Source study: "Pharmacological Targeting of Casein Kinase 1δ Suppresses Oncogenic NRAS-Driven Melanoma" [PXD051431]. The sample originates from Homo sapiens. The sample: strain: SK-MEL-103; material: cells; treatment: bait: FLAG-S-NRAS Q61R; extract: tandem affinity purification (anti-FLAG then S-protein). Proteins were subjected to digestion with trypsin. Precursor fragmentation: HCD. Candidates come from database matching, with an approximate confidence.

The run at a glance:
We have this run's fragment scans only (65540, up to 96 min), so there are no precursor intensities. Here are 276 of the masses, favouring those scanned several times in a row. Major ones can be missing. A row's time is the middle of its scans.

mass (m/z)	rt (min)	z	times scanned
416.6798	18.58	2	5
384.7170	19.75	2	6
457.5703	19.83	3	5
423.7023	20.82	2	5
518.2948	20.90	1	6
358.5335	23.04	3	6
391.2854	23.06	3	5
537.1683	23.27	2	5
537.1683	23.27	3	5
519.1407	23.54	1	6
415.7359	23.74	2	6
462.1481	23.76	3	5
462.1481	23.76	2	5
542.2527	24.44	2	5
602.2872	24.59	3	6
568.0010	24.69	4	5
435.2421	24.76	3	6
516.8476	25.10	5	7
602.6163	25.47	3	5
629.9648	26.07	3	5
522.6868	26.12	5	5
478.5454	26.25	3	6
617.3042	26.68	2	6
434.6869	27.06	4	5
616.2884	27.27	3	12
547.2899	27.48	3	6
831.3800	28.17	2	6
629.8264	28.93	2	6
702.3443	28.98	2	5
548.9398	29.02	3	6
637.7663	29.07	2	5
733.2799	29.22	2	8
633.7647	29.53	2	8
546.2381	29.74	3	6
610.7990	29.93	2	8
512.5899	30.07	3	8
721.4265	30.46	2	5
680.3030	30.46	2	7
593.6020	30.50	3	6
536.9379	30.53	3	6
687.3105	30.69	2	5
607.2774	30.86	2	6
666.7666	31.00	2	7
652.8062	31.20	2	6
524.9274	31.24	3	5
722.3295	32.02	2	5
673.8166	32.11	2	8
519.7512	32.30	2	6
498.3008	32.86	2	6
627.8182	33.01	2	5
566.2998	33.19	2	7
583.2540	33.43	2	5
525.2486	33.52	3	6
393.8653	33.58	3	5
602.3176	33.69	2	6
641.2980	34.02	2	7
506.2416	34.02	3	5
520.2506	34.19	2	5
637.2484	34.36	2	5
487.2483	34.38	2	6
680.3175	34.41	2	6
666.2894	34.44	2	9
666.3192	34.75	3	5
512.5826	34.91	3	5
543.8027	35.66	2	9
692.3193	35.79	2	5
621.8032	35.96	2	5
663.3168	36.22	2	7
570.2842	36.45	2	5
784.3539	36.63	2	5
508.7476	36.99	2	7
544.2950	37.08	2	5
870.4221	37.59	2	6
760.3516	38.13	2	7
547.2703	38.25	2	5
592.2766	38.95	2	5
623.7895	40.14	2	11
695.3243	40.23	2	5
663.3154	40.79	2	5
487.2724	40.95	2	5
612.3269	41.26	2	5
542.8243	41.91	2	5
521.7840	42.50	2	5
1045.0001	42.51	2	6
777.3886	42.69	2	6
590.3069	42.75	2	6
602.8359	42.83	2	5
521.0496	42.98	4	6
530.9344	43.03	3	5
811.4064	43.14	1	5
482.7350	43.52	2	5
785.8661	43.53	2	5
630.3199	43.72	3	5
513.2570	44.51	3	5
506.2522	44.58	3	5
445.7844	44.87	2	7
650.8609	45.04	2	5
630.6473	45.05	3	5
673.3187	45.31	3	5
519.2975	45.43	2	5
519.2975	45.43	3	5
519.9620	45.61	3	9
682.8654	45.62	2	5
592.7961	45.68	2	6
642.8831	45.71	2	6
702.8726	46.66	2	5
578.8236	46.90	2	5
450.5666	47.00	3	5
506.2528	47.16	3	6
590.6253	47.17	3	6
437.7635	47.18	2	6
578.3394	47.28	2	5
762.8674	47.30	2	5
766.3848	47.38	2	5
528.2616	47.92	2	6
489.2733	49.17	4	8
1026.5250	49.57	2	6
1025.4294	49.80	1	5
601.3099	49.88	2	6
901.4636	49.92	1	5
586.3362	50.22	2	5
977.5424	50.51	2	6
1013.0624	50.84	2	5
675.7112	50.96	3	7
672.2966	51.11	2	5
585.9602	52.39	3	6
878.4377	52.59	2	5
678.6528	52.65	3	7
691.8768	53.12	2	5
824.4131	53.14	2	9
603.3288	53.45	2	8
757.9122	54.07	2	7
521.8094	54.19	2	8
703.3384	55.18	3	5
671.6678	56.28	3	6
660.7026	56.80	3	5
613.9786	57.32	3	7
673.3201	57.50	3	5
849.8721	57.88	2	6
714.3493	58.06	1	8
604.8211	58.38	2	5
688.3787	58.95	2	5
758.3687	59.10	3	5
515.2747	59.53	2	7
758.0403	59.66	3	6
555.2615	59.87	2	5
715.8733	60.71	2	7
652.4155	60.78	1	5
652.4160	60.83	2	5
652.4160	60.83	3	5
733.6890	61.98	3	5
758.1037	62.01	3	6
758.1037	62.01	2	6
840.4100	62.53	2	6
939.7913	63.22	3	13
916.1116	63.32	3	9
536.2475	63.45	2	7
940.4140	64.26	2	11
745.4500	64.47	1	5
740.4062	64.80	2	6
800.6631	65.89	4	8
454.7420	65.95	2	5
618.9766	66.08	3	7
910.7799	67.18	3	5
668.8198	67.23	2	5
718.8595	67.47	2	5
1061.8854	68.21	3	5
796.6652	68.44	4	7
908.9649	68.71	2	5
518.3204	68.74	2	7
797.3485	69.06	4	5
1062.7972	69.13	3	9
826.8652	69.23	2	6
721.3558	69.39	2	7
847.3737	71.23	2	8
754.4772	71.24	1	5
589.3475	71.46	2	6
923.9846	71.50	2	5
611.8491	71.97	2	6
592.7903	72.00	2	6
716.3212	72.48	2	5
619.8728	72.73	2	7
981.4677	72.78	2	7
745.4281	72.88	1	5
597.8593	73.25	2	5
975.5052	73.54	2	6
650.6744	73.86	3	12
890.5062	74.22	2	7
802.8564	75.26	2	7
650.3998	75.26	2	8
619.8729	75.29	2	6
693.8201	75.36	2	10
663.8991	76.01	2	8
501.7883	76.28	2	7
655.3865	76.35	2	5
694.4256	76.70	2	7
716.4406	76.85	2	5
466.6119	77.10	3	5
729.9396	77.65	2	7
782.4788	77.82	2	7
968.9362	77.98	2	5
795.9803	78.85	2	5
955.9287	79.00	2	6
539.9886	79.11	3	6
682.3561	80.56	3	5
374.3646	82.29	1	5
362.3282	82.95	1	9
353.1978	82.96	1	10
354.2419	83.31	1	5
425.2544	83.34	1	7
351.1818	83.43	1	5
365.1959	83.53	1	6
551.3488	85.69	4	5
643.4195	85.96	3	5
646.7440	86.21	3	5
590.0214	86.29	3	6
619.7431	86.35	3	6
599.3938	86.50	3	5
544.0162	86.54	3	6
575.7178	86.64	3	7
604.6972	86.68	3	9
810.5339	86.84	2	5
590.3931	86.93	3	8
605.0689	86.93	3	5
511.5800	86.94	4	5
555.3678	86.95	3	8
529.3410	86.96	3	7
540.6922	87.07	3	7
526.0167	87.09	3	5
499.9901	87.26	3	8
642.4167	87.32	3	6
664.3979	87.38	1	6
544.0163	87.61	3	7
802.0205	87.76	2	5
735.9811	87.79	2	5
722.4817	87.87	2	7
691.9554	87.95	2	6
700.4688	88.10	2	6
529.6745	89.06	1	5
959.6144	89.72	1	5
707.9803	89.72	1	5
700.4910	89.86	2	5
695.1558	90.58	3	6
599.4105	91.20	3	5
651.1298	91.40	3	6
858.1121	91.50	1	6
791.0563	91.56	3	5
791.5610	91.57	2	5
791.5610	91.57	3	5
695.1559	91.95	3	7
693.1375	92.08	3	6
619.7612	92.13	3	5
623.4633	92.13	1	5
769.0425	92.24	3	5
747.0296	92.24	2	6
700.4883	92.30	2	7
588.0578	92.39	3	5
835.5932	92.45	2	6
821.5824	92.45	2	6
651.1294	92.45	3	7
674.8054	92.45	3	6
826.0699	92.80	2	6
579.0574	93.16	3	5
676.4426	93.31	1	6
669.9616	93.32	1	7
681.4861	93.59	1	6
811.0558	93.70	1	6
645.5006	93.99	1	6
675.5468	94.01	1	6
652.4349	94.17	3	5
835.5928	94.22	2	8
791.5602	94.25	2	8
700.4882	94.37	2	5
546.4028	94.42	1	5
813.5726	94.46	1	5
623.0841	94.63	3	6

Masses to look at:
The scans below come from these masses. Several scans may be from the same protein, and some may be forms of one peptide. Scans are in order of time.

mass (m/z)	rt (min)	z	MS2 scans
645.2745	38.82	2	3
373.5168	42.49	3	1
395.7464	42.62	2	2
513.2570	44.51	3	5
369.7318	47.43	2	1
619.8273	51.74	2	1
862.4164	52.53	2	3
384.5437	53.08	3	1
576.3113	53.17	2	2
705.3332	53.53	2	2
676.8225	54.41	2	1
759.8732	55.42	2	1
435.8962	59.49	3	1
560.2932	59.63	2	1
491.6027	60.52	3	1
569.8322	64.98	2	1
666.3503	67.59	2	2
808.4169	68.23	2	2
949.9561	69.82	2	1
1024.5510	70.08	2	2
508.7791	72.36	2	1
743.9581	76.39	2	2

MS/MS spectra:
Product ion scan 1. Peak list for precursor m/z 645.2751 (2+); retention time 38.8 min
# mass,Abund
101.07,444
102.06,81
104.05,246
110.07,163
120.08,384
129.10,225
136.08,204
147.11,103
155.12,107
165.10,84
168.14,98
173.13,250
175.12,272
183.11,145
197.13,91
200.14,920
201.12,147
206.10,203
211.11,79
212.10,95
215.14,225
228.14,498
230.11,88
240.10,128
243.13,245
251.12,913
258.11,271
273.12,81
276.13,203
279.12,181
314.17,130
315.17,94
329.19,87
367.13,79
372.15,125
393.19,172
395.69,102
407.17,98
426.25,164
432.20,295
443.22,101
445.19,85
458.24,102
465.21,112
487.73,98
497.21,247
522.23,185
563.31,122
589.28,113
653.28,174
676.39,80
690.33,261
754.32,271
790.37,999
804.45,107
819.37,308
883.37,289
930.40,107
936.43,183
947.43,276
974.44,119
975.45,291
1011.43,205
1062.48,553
Candidates:
  MFQETMEAM(+15.99)R (confidence 0.99)
From: Myosin-9 (MYH9, P35579)
Explained peaks: 101.07 (immonium Q), 102.06 (immonium E), 104.05 (immonium M), 120.08 (immonium F), 175.12 (y1), 251.12 (a2), 279.12 (b2), 329.19 (y3-CH4SO), 393.19 (y3), 407.17 (b3), 458.24 (y4-CH4SO), 497.21 (y8-H2O^2), 522.23 (y4), 589.28 (y5-CH4SO), 653.28 (y5), 690.33 (y6-CH4SO), 754.32 (y6), 819.37 (y7-CH4SO), 883.37 (y7), 947.43 (y8-CH4SO), 1011.43 (y8)

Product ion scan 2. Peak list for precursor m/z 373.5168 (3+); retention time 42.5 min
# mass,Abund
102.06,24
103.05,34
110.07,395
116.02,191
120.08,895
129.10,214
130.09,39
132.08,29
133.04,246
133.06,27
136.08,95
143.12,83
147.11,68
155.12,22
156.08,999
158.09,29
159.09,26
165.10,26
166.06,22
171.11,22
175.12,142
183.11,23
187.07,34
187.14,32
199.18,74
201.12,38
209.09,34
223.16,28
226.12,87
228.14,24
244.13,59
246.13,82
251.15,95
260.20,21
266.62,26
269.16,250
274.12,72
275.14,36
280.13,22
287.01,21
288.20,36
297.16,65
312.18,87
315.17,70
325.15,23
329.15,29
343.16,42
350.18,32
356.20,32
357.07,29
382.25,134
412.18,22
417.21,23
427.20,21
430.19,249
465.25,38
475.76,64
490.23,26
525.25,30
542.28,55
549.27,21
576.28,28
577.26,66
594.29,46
Candidates:
  DKADFC(+57.02)IIH (confidence 0.99)
From: Myosin-9 (MYH9, P35579) (or a close relative)
Explained peaks: 110.07 (immonium H), 120.08 (immonium F), 133.04 (immonium C(cam)), 156.08 (y1), 187.07 (int AD), 226.12 (b2-H2O), 244.13 (b2), 246.13 (int C(+57.02)I-CO), 251.15 (y2-H2O), 269.16 (y2), 274.12 (int C(+57.02)I), 280.13 (b5-H2O^2), 297.16 (b3-H2O), 315.17 (b3), 382.25 (y3), 412.18 (b4-H2O), 430.19 (b4), 542.28 (y4), 549.27 (a5), 577.26 (b5)

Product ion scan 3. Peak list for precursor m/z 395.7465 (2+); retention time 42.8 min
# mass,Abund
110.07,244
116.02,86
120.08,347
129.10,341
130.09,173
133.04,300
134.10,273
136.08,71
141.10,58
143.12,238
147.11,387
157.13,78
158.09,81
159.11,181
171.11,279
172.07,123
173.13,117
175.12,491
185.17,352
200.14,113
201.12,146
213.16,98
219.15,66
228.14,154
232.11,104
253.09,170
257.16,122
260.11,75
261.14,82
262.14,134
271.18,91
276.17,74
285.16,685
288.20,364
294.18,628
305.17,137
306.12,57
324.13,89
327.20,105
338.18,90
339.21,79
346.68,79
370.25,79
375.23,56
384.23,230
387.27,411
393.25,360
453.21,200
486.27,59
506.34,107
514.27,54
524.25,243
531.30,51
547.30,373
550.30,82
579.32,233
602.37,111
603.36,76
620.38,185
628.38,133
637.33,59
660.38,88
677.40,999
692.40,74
Candidates:
  LGNIVFK (confidence 0.99)
From: Myosin-9 (MYH9, P35579) (or a close relative)
Explained peaks: 120.08 (immonium F), 129.10 (y1-H2O), 130.09 (y1-NH3), 143.12 (a2), 147.11 (y1), 171.11 (b2), 257.16 (a3), 276.17 (y2-H2O), 285.16 (b3), 294.18 (y2), 327.20 (int NIV), 339.21 (y6^2), 384.23 (int GNIV), 393.25 (y3), 506.34 (y4), 620.38 (y5), 660.38 (y6-NH3), 677.40 (y6)

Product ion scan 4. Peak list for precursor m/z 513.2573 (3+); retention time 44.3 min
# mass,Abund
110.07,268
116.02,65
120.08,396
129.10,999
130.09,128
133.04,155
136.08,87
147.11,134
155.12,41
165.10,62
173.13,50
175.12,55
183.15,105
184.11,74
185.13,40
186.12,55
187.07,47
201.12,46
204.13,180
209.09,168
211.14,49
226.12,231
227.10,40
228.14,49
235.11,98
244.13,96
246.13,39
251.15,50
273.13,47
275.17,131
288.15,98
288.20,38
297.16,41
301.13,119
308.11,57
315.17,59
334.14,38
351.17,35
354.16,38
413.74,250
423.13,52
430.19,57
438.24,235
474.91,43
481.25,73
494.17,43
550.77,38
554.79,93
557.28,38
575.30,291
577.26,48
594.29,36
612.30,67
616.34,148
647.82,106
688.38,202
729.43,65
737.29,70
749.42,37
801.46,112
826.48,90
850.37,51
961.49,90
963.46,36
Against scan 2, the neutral mass is about 419.22 Da heavier. Shared peaks include that scan's b2, b3, b4 and b5. Moved by the same mass: that scan's y1 to 575.30 (y5 here), y2 to 688.38 (y6 here), y3 to 801.46 (y7 here), y4 to 961.49 (y8 here).
Candidates:
  DKADFC(+57.02)IIHYAGK (confidence 0.99)
From: Myosin-9 (MYH9, P35579) (or a close relative)
Explained peaks: 110.07 (immonium H), 120.08 (immonium F), 129.10 (y1-H2O), 130.09 (y1-NH3), 133.04 (immonium C(cam)), 136.08 (immonium Y), 147.11 (y1), 186.12 (y2-H2O), 187.07 (int AD), 204.13 (y2), 226.12 (b2-H2O), 227.10 (b2-NH3), 235.11 (int YA), 244.13 (b2), 251.15 (int IH), 273.13 (int HY-CO), 275.17 (y3), 288.15 (y5^2), 297.16 (b3-H2O), 301.13 (int HY), 308.11 (int FC(+57.02)), 315.17 (b3), 334.14 (int ADF), 423.13 (int DFC(+57.02)), 430.19 (b4), 438.24 (y4), 474.91 (y12^3), 481.25 (y8^2), 494.17 (int ADFC(+57.02)), 550.77 (b9^2), 554.79 (y9^2), 575.30 (y5), 577.26 (b5), 612.30 (y10^2), 647.82 (y11^2), 688.38 (y6), 737.29 (b6), 801.46 (y7), 850.37 (b7), 961.49 (y8), 963.46 (b8)

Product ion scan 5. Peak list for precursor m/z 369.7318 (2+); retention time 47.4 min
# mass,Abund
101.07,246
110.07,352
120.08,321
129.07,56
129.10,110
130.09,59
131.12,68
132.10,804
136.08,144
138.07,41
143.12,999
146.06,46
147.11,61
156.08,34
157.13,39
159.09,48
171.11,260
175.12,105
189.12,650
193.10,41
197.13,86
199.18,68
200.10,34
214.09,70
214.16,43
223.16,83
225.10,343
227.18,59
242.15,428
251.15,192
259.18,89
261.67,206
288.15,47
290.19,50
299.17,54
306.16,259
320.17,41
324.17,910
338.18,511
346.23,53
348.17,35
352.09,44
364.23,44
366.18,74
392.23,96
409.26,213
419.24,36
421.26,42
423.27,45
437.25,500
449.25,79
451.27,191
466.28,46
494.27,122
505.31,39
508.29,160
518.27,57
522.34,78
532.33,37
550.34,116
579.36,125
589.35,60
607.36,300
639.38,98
Candidates:
  VSHLLGI (confidence 0.95)
From: Myosin-9 (MYH9, P35579)
Explained peaks: 110.07 (immonium H), 132.10 (y1), 171.11 (y2-H2O), 189.12 (y2), 306.16 (b3-H2O), 320.17 (int SHL-H2O), 324.17 (b3), 338.18 (int SHL), 364.23 (int HLL), 409.26 (a4), 419.24 (b4-H2O), 421.26 (int HLLG), 437.25 (b4), 451.27 (int SHLL), 522.34 (a5), 532.33 (b5-H2O), 550.34 (b5), 579.36 (a6), 589.35 (b6-H2O), 607.36 (b6), 639.38 (y6)

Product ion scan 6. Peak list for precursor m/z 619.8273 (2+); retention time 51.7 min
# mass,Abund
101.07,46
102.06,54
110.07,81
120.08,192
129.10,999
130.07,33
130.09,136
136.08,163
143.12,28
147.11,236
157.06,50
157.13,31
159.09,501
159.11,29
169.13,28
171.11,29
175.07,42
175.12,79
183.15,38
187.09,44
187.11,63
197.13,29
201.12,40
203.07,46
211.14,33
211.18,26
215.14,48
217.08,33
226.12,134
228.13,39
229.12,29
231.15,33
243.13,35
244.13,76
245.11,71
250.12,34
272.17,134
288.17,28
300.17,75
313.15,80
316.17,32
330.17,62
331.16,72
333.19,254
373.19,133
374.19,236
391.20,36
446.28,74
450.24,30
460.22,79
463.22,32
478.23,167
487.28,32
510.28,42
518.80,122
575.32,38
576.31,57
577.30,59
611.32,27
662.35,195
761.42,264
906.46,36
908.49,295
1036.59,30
Candidates:
  SDKFVSELWK (confidence 0.99)
From: Myosin-9 (MYH9, P35579)
Explained peaks: 102.06 (immonium E), 120.08 (immonium F), 129.10 (y1-H2O), 130.09 (y1-NH3), 147.11 (y1), 159.09 (immonium W), 159.11 (int VS-CO), 175.07 (a2), 187.11 (int VS), 203.07 (b2), 215.14 (int EL-CO), 217.08 (int SE), 243.13 (int EL), 244.13 (int DK), 272.17 (int LW-CO), 300.17 (int LW), 313.15 (b3-H2O), 316.17 (y2-NH3), 330.17 (int SEL), 331.16 (b3), 333.19 (y2), 391.20 (int DKF), 446.28 (y3), 450.24 (a4), 460.22 (b4-H2O), 463.22 (int FVSE), 478.23 (b4), 510.28 (y8-NH3^2), 518.80 (y8^2), 575.32 (y4), 576.31 (y9^2), 577.30 (b5), 662.35 (y5), 761.42 (y6), 906.46 (b8), 908.49 (y7), 1036.59 (y8)

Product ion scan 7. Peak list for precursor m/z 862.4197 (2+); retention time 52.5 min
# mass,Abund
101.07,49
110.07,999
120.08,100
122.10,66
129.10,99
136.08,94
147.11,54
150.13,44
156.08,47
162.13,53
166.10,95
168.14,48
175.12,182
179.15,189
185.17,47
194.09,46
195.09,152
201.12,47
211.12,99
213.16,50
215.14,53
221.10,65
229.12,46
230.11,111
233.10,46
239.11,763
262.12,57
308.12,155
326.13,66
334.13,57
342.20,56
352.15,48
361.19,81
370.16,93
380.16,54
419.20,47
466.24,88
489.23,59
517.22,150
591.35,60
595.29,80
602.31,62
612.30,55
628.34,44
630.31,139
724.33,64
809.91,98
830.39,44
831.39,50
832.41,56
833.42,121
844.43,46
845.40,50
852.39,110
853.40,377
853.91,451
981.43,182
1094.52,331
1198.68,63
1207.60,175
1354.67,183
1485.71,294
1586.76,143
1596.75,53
Candidates:
  HTMFILEQEEYQR (confidence 0.99)
From: Myosin-9 (MYH9, P35579) (or a close relative)
Explained peaks: 101.07 (immonium Q), 110.07 (immonium H), 120.08 (immonium F), 136.08 (immonium Y), 175.12 (y1), 211.12 (a2), 221.10 (b2-H2O), 233.10 (int TM), 239.11 (b2), 352.15 (b3-H2O), 370.16 (b3), 380.16 (int TMF), 466.24 (y3), 489.23 (a4), 517.22 (b4), 595.29 (y4), 602.31 (a5), 612.30 (b5-H2O), 630.31 (b5), 724.33 (y5), 852.39 (y6), 853.40 (precursor-H2O^2), 853.91 (precursor-NH3^2), 981.43 (y7), 1094.52 (y8), 1207.60 (y9), 1354.67 (y10), 1485.71 (y11), 1586.76 (y12)

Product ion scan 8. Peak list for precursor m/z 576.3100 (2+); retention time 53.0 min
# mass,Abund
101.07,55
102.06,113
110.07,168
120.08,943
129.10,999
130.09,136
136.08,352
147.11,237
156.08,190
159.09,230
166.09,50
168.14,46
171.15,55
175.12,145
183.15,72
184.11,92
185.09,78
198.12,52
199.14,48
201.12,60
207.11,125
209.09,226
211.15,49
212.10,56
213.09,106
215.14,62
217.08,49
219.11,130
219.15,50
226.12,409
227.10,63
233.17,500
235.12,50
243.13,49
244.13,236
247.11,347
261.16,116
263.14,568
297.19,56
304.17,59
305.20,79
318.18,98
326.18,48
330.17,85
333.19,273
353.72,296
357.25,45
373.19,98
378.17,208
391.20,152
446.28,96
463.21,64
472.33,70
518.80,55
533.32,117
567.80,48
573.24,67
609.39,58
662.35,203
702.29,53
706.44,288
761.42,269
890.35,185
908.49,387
Against scan 6, this peptide measures about 87.03 Da lighter. The peaks in common include scan 6's y1, y2, y3, y5, y6, y7 and y8^2. Moved by the same mass: scan 6's b3 to 244.13 (b2 here), b4 to 391.20 (b3 here).
Candidates:
  DKFVSELWK (confidence 0.99)
From: Myosin-9 (MYH9, P35579)
Explained peaks: 102.06 (immonium E), 120.08 (immonium F), 129.10 (y1-H2O), 130.09 (y1-NH3), 147.11 (y1), 159.09 (immonium W), 226.12 (b2-H2O), 227.10 (b2-NH3), 244.13 (b2), 330.17 (int SEL), 333.19 (y2), 373.19 (b3-H2O), 391.20 (b3), 446.28 (y3), 518.80 (y8^2), 567.80 (precursor-NH3^2), 662.35 (y5), 761.42 (y6), 908.49 (y7)

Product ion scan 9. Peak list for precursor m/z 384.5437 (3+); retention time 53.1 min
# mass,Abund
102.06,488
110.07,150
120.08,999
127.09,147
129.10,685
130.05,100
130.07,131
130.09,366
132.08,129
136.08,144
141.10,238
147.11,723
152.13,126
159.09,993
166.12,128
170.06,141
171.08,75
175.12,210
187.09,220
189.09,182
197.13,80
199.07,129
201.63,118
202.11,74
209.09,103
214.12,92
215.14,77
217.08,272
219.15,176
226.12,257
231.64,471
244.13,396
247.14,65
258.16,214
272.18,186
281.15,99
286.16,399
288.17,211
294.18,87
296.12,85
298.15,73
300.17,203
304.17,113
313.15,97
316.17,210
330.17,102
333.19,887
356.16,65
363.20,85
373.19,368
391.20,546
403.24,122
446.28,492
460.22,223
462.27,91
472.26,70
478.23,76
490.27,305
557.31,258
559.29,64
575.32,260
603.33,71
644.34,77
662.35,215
The same neutral mass as scan 8, in a different charge state and at about the same time. Shared peaks include that scan's b2, b3, y1, y2, y3 and y5.
Candidates:
  DKFVSELWK (confidence 0.99)
From: Myosin-9 (MYH9, P35579)
Explained peaks: 102.06 (immonium E), 120.08 (immonium F), 129.10 (y1-H2O), 130.09 (y1-NH3), 147.11 (y1), 159.09 (immonium W), 189.09 (int SE-CO), 199.07 (int SE-H2O), 217.08 (int SE), 219.15 (int FV-CO), 226.12 (b2-H2O), 244.13 (b2), 247.14 (int FV), 272.18 (int LW-CO), 300.17 (int LW), 316.17 (y2-NH3), 330.17 (int SEL), 333.19 (y2), 363.20 (a3), 373.19 (b3-H2O), 391.20 (b3), 446.28 (y3), 462.27 (a4), 472.26 (b4-H2O), 490.27 (b4), 557.31 (y4-H2O), 559.29 (b5-H2O), 575.32 (y4), 644.34 (y5-H2O), 662.35 (y5)

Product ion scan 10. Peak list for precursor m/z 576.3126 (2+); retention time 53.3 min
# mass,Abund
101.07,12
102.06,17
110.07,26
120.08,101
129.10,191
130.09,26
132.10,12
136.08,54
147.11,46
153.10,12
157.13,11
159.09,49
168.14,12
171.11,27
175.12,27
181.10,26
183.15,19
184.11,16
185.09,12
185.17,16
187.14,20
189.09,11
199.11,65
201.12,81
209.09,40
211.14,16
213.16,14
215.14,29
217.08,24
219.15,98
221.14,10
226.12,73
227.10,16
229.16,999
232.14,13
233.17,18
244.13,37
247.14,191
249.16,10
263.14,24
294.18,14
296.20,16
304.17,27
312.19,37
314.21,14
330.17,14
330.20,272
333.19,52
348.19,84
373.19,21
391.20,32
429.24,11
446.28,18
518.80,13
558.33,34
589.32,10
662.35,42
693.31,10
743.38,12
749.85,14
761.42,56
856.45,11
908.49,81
Same neutral mass as scan 9, at another charge and at about the same time. Recurring here: scan 9's b2, b3, y1, y2, y3 and y5.
Candidates:
  DKFVSELWK (confidence 0.99)
From: Myosin-9 (MYH9, P35579)
Explained peaks: 102.06 (immonium E), 120.08 (immonium F), 129.10 (y1-H2O), 130.09 (y1-NH3), 147.11 (y1), 159.09 (immonium W), 226.12 (b2-H2O), 227.10 (b2-NH3), 244.13 (b2), 333.19 (y2), 373.19 (b3-H2O), 391.20 (b3), 446.28 (y3), 518.80 (y8^2), 662.35 (y5), 761.42 (y6), 908.49 (y7)

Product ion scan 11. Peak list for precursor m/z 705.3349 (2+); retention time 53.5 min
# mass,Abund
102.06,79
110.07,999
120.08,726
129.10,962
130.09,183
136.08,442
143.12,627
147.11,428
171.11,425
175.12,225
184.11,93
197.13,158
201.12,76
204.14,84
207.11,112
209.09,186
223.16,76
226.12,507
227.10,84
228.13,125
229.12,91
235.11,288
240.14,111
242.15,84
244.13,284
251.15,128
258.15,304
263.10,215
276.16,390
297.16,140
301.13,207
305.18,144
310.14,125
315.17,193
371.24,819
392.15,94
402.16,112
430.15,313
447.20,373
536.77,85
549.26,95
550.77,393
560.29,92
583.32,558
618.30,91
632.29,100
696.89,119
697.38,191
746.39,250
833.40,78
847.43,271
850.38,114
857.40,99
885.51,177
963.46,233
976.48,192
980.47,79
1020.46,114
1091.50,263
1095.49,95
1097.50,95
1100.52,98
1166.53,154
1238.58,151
Against scan 4, this peptide measures about 128.09 Da lighter. Recurring here: scan 4's b2, b3, b7, b8 and b9^2. Moved by the same mass: that scan's y4 to 310.14 (y3 here), y5 to 447.20 (y4 here), y6 to 560.29 (y5 here), y8 to 833.40 (y7 here).
Candidates:
  DKADFC(+57.02)IIHYAG (confidence 0.99)
From: Myosin-9 (MYH9, P35579) (or a close relative)
Explained peaks: 110.07 (immonium H), 120.08 (immonium F), 136.08 (immonium Y), 226.12 (b2-H2O), 227.10 (b2-NH3), 244.13 (b2), 297.16 (b3-H2O), 310.14 (y3), 315.17 (b3), 447.20 (y4), 550.77 (b9^2), 560.29 (y5), 632.29 (b10^2), 833.40 (y7), 850.38 (b7), 963.46 (b8), 980.47 (y8), 1095.49 (y9), 1100.52 (b9), 1166.53 (y10)

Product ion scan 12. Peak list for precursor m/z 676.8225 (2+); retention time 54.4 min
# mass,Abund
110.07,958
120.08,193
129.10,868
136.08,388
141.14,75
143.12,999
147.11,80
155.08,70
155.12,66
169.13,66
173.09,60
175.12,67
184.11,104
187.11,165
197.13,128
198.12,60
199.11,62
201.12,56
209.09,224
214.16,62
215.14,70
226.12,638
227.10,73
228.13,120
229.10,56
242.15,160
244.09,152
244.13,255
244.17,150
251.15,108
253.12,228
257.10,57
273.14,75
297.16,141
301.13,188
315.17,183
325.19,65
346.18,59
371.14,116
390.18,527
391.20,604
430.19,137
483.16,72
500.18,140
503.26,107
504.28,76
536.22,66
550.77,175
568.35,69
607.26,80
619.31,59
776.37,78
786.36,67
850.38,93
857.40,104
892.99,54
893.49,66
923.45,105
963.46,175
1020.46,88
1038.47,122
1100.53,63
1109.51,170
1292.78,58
Compared with scan 11, this peptide measures about 57.02 Da lighter. Recurring here: that scan's b2, b3, b7, b8, b9 and b9^2. Shifted by that mass: scan 11's y3 to 253.12 (y2 here), y4 to 390.18 (y3 here), y5 to 503.26 (y4 here), y7 to 776.37 (y6 here), y8 to 923.45 (y7 here).
Candidates:
  DKADFC(+57.02)IIHYA (confidence 0.99)
From: Myosin-9 (MYH9, P35579) (or a close relative)
Explained peaks: 110.07 (immonium H), 120.08 (immonium F), 136.08 (immonium Y), 226.12 (b2-H2O), 227.10 (b2-NH3), 244.13 (b2), 251.15 (int IH), 253.12 (y2), 273.14 (int HY-CO), 297.16 (b3-H2O), 301.13 (int HY), 315.17 (b3), 390.18 (y3), 430.19 (b4), 503.26 (y4), 536.22 (int DFC(+57.02)I), 550.77 (b9^2), 619.31 (y10^2), 776.37 (y6), 850.38 (b7), 923.45 (y7), 963.46 (b8), 1020.46 (y8-H2O), 1038.47 (y8), 1100.53 (b9), 1109.51 (y9)

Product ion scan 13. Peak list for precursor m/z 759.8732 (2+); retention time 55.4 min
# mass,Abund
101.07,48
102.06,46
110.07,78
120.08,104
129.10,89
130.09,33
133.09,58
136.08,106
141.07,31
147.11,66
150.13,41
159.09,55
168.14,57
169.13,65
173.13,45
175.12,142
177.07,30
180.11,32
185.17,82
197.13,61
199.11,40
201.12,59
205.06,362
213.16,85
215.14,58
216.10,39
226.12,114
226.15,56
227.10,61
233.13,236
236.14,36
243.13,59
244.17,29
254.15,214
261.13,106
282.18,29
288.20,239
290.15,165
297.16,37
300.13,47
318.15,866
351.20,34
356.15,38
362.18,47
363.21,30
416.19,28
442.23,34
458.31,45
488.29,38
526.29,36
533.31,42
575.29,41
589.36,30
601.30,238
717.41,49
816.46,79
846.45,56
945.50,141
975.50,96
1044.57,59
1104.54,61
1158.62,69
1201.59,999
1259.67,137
Candidates:
  M(+15.99)GIPEEEQMGLLR (confidence 0.99)
From: Myosin-9 (MYH9, P35579)
Explained peaks: 101.07 (immonium Q), 102.06 (immonium E), 141.07 (b2-CH4SO), 175.12 (y1), 177.07 (a2), 199.11 (int PE-CO), 205.06 (b2), 227.10 (int PE), 254.15 (b3-CH4SO), 288.20 (y2), 290.15 (a3), 300.13 (b3-H2O), 318.15 (b3), 351.20 (b4-CH4SO), 356.15 (int PEE), 458.31 (y4), 589.36 (y5), 601.30 (y10^2), 717.41 (y6), 846.45 (y7), 975.50 (y8), 1104.54 (y9), 1201.59 (y10)

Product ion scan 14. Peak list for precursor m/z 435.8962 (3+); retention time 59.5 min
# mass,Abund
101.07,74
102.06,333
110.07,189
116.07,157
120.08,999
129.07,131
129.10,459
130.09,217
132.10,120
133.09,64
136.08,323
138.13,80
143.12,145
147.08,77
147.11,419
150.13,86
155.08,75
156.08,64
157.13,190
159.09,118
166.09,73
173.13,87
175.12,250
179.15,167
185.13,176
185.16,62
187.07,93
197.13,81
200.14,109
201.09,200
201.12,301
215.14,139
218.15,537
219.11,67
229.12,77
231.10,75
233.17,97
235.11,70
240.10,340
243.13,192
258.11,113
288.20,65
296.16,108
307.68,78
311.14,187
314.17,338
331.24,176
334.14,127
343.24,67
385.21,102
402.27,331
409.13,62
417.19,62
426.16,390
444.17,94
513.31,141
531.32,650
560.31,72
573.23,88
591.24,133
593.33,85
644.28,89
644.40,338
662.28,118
Candidates:
  EQADFALEALAK (confidence 0.50)
  EQADFAIEALAK (confidence 0.50)
The sequence fits with Ile and with Leu.
From: Myosin-9 (MYH9, P35579) (or a close relative)
Explained peaks, taking the likeliest candidate: 101.07 (immonium Q), 102.06 (a1), 120.08 (immonium F), 129.10 (y1-H2O), 130.09 (y1-NH3), 147.11 (y1), 157.13 (int AL-CO), 185.13 (int AL), 187.07 (int AD), 200.14 (y2-H2O), 201.09 (int EA), 201.12 (y2-NH3), 215.14 (int LE-CO), 218.15 (y2), 219.11 (int FA), 240.10 (b2-H2O), 243.13 (int LE), 258.11 (b2), 296.16 (int ALE-H2O), 311.14 (b3-H2O), 314.17 (int ALE), 331.24 (y3), 334.14 (int ADF), 385.21 (int ALEA), 402.27 (y4), 426.16 (b4-H2O), 444.17 (b4), 513.31 (y5-H2O), 531.32 (y5), 573.23 (b5-H2O), 591.24 (b5), 644.28 (b6-H2O), 644.40 (y6), 662.28 (b6)

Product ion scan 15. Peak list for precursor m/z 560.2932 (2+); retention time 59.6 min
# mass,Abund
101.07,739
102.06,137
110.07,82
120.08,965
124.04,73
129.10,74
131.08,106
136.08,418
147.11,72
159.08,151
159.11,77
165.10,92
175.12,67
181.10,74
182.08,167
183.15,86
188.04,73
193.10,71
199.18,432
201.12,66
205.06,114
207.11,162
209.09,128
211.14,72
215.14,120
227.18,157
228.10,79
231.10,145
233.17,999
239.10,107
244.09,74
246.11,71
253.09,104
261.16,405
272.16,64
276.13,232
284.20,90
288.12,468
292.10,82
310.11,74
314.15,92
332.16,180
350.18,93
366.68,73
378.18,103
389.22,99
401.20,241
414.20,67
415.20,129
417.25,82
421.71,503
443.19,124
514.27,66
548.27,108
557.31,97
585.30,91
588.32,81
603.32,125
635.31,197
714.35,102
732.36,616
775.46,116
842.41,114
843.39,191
Candidates:
  IIGLDQVAGM(+15.99)S (confidence 0.40)
From: Myosin-9 (MYH9, P35579), if the peptide is right
Explained peaks: 101.07 (immonium Q), 199.18 (a2), 227.18 (b2), 246.11 (y3-CH4SO), 253.09 (y2), 284.20 (b3), 292.10 (y3-H2O), 310.11 (y3)

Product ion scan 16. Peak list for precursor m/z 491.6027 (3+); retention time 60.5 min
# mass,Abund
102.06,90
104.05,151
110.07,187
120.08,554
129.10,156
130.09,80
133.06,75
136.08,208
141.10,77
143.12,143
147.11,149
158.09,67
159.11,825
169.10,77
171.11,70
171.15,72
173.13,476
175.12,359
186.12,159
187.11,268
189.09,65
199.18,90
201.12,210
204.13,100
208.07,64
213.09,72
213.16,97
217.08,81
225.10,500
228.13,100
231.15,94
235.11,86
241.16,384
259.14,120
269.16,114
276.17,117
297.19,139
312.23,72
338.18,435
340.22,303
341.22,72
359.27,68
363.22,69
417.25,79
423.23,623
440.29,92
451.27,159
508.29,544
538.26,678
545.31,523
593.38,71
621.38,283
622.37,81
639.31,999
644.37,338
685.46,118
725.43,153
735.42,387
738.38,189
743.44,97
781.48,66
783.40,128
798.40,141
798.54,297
Candidates:
  SHLLGINVTDFTR (confidence 0.99)
From: Myosin-9 (MYH9, P35579)
Explained peaks: 110.07 (immonium H), 120.08 (immonium F), 143.12 (int LG-CO), 158.09 (y1-NH3), 171.11 (int LG), 173.13 (int VT-CO), 175.12 (y1), 189.09 (int TD-CO), 201.12 (int VT), 217.08 (int TD), 225.10 (b2), 228.13 (int IN), 259.14 (y2-NH3), 276.17 (y2), 338.18 (b3), 423.23 (y3), 451.27 (b4), 508.29 (b5), 538.26 (y4), 621.38 (b6), 639.31 (y5), 735.42 (b7), 738.38 (y6)

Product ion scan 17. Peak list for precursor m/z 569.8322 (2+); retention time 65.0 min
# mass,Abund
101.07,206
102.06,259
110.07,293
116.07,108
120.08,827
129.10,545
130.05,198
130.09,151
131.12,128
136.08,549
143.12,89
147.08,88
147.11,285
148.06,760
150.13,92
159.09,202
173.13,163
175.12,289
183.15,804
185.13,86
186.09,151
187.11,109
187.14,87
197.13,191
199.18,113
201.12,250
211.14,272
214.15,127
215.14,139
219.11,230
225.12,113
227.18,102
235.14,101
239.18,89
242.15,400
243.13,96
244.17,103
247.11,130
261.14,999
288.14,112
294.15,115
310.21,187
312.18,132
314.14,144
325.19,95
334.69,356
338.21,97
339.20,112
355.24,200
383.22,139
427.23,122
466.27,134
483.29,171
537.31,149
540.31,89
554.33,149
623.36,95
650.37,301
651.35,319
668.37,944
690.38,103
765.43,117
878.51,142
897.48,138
Candidates:
  QLLQANPILE (confidence 0.85)
  QIIQANPLLE (confidence 0.15)
The sequence fits with Ile and with Leu.
From: Myosin-9 (MYH9, P35579) (or a close relative)
Explained peaks, taking the likeliest candidate: 101.07 (a1), 102.06 (immonium E), 130.05 (y1-H2O), 148.06 (y1), 214.15 (a2), 225.12 (b2-NH3), 242.15 (b2), 243.13 (y2-H2O), 261.14 (y2), 314.14 (int QAN), 325.19 (int NPI), 338.21 (b3-NH3), 355.24 (b3), 427.23 (int LQAN), 466.27 (b4-NH3), 483.29 (b4), 537.31 (b5-NH3), 554.33 (b5), 650.37 (b6-H2O), 651.35 (b6-NH3), 668.37 (b6), 765.43 (b7), 878.51 (b8)

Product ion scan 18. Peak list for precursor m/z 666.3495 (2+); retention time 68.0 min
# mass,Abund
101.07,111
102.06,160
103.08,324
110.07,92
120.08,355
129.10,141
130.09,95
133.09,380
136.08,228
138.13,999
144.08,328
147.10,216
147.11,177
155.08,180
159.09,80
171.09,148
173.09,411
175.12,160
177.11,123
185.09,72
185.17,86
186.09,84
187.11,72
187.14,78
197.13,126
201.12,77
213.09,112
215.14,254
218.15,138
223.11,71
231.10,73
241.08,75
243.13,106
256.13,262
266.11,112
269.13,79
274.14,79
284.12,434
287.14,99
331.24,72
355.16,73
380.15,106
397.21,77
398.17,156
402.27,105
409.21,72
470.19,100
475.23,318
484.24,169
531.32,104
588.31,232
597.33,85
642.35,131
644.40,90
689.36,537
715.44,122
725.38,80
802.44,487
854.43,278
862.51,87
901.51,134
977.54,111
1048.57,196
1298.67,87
Candidates:
  (+26.02)-EQADFALEALAK (confidence 0.45)
  (+26.02)-EQADFAIEALAK (confidence 0.45)
The sequence fits with Ile and with Leu.
From: Myosin-9 (MYH9, P35579) (or a close relative)
Explained peaks, taking the likeliest candidate: 101.07 (immonium Q), 102.06 (immonium E), 120.08 (immonium F), 129.10 (y1-H2O), 130.09 (y1-NH3), 147.11 (y1), 201.12 (y2-NH3), 218.15 (y2), 256.13 (a2), 266.11 (b2-H2O), 284.12 (b2), 331.24 (y3), 355.16 (b3), 402.27 (y4), 470.19 (b4), 531.32 (y5), 644.40 (y6), 715.44 (y7), 862.51 (y8), 977.54 (y9), 1048.57 (y10)

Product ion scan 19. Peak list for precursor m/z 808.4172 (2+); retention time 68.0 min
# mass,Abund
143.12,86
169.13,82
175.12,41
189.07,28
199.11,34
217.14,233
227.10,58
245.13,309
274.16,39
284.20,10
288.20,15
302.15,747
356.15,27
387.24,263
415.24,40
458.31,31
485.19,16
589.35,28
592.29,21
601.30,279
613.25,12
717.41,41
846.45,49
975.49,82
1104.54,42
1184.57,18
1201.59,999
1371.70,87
Against scan 13, this peptide measures about 97.09 Da heavier. Recurring here: that scan's y4, y5, y6, y7, y8, y9, y10 and y10^2. Shifted by that mass: that scan's b2 to 302.15 (b3 here), b3 to 415.24 (b4 here).
Candidates:
  IMGIPEEEQMGLLR (confidence 0.99)
From: Myosin-9 (MYH9, P35579)
Explained peaks: 175.12 (y1), 189.07 (int MG), 199.11 (int PE-CO), 217.14 (a2), 227.10 (int PE), 245.13 (b2), 274.16 (a3), 284.20 (int GLL), 288.20 (y2), 302.15 (b3), 356.15 (int PEE), 387.24 (a4), 415.24 (b4), 458.31 (y4), 485.19 (int PEEE), 589.35 (y5), 592.29 (y10-H2O^2), 601.30 (y10^2), 613.25 (int PEEEQ), 717.41 (y6), 846.45 (y7), 975.49 (y8), 1104.54 (y9), 1184.57 (y10-NH3), 1201.59 (y10), 1371.70 (y12)

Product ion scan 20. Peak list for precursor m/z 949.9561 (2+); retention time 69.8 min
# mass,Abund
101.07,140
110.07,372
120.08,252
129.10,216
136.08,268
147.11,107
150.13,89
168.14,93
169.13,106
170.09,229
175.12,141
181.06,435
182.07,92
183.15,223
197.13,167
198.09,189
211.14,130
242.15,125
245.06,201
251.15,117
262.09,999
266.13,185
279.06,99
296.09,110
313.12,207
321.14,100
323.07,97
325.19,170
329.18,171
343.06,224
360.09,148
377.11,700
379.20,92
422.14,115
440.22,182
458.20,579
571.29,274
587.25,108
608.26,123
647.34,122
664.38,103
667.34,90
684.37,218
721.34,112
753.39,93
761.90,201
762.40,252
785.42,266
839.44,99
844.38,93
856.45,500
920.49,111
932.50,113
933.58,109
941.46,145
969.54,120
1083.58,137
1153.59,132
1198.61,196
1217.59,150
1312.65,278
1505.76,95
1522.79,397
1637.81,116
Candidates:
  NM(+15.99)DPLNDNIATLLHQSS (confidence 0.99)
From: Myosin-9 (MYH9, P35579)
Explained peaks: 101.07 (immonium Q), 110.07 (immonium H), 183.15 (int PL-CO), 198.09 (b2-CH4SO), 211.14 (int PL), 245.06 (b2-NH3), 251.15 (int LH), 262.09 (b2), 266.13 (int HQ), 313.12 (b3-CH4SO), 321.14 (y3), 325.19 (int PLN), 360.09 (b3-NH3), 377.11 (b3), 440.22 (int DPLN), 458.20 (y4), 571.29 (y5), 587.25 (b5), 667.34 (y6-NH3), 684.37 (y6), 753.39 (y14-NH3^2), 761.90 (y14^2), 762.40 (y14^2+i), 785.42 (y7), 839.44 (y8-NH3), 856.45 (y8), 969.54 (y9), 1083.58 (y10), 1198.61 (y11), 1312.65 (y12), 1505.76 (y14-NH3), 1522.79 (y14), 1637.81 (y15)

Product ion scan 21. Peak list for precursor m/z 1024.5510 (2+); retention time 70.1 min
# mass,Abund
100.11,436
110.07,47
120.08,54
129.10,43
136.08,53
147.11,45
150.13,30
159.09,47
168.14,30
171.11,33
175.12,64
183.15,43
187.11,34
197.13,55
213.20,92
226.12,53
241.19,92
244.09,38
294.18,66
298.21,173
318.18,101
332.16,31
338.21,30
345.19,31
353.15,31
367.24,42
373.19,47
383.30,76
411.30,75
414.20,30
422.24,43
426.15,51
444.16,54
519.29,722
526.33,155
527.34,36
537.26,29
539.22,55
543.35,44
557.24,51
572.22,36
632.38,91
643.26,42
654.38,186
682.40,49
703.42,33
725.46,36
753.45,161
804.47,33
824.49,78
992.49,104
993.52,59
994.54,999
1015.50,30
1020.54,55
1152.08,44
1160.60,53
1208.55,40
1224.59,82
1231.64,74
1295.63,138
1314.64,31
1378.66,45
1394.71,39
Candidates: unassigned

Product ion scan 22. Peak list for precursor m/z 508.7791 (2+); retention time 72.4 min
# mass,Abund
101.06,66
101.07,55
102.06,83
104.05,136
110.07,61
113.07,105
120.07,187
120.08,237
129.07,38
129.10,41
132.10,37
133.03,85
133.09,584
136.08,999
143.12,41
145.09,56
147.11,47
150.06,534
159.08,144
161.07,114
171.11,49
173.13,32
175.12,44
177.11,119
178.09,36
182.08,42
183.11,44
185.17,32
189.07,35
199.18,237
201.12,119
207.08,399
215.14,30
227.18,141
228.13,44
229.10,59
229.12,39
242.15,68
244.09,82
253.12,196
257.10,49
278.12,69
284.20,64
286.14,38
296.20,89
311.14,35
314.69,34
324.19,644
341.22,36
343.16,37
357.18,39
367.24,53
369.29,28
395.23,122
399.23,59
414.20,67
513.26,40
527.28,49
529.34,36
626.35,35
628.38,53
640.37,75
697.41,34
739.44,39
Candidates:
  IIGLDQVAGM (confidence 0.99)
From: Myosin-9 (MYH9, P35579)
Explained peaks: 101.07 (immonium Q), 104.05 (immonium M), 150.06 (y1), 189.07 (y2-H2O), 199.18 (a2), 207.08 (y2), 227.18 (b2), 228.13 (int VAG), 278.12 (y3), 284.20 (b3), 286.14 (int GLD), 343.16 (int DQV), 357.18 (int LDQ), 399.23 (int IGLD), 414.20 (int GLDQ), 640.37 (b6), 739.44 (b7)

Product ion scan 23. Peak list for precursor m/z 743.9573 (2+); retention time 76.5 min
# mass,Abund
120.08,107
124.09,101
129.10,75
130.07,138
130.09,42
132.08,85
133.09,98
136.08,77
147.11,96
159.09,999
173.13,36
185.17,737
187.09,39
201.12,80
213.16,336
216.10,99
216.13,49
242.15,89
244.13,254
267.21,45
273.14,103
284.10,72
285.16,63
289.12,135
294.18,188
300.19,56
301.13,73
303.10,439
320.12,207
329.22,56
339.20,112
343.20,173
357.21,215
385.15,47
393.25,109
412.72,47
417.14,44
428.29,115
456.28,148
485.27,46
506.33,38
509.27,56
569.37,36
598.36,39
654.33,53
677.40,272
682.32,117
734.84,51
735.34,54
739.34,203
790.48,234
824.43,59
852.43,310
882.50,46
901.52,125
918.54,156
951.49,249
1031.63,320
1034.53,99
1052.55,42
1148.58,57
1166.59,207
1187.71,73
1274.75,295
Relative to scan 3, this peptide measures about 696.42 Da heavier. The peaks in common include scan 3's y1, y2, y3, y4 and y6.
Candidates:
  VISGVLQLGNIVFK (confidence 0.99)
From: Myosin-9 (MYH9, P35579)
Explained peaks: 120.08 (immonium F), 129.10 (y1-H2O), 130.09 (y1-NH3), 147.11 (y1), 173.13 (int IS-CO), 185.17 (a2), 201.12 (int IS), 213.16 (b2), 242.15 (int LQ), 244.13 (int SGV), 285.16 (int LGN), 294.18 (y2), 300.19 (b3), 329.22 (a4), 339.20 (b4-H2O), 357.21 (b4), 393.25 (y3), 428.29 (a5), 456.28 (b5), 506.33 (y4), 569.37 (b6), 677.40 (y6), 790.48 (y7), 901.52 (y8-NH3), 918.54 (y8), 1031.63 (y9), 1187.71 (y11), 1274.75 (y12)

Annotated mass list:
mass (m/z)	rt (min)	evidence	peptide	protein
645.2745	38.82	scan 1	MFQETMEAM(+15.99)R	MYH9
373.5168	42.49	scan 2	DKADFC(+57.02)IIH	MYH9 (or a close relative)
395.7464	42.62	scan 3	LGNIVFK	MYH9 (or a close relative)
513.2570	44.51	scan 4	DKADFC(+57.02)IIHYAGK	MYH9 (or a close relative)
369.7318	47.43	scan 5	VSHLLGI	MYH9
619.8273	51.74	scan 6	SDKFVSELWK	MYH9
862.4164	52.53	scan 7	HTMFILEQEEYQR	MYH9 (or a close relative)
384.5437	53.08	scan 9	DKFVSELWK	MYH9
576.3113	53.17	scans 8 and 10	DKFVSELWK	MYH9
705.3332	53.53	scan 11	DKADFC(+57.02)IIHYAG	MYH9 (or a close relative)
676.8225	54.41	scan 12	DKADFC(+57.02)IIHYA	MYH9 (or a close relative)
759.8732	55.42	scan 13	M(+15.99)GIPEEEQMGLLR	MYH9
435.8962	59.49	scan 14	EQADFALEALAK (I or L uncertain)	MYH9 (or a close relative)
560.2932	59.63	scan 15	IIGLDQVAGM(+15.99)S (only a guess)	MYH9, if the peptide is right
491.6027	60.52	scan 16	SHLLGINVTDFTR	MYH9
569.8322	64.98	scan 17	QLLQANPILE	MYH9 (or a close relative)
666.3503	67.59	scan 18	(+26.02)-EQADFALEALAK (I or L uncertain)	MYH9 (or a close relative)
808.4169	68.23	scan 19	IMGIPEEEQMGLLR	MYH9
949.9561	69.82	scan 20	NM(+15.99)DPLNDNIATLLHQSS	MYH9
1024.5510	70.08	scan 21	unknown	-
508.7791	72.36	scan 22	IIGLDQVAGM	MYH9
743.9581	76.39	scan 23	VISGVLQLGNIVFK	MYH9

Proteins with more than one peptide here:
- Scans 1, 2, 3, 4, 5, 6, 7, 8, 9, 10, 11, 12, 13, 14, 16, 17, 18, 19, 20, 22 and 23: 18 peptides of Myosin-9 (MYH9, P35579). These scans cover residues 210-219, 318-355, 374-387, 408-419, 482-494, 564-576, 588-613 and 618-627 of its 1960 residues. 8 of the peptides could also come from a close relative. Scan 15 may belong here too.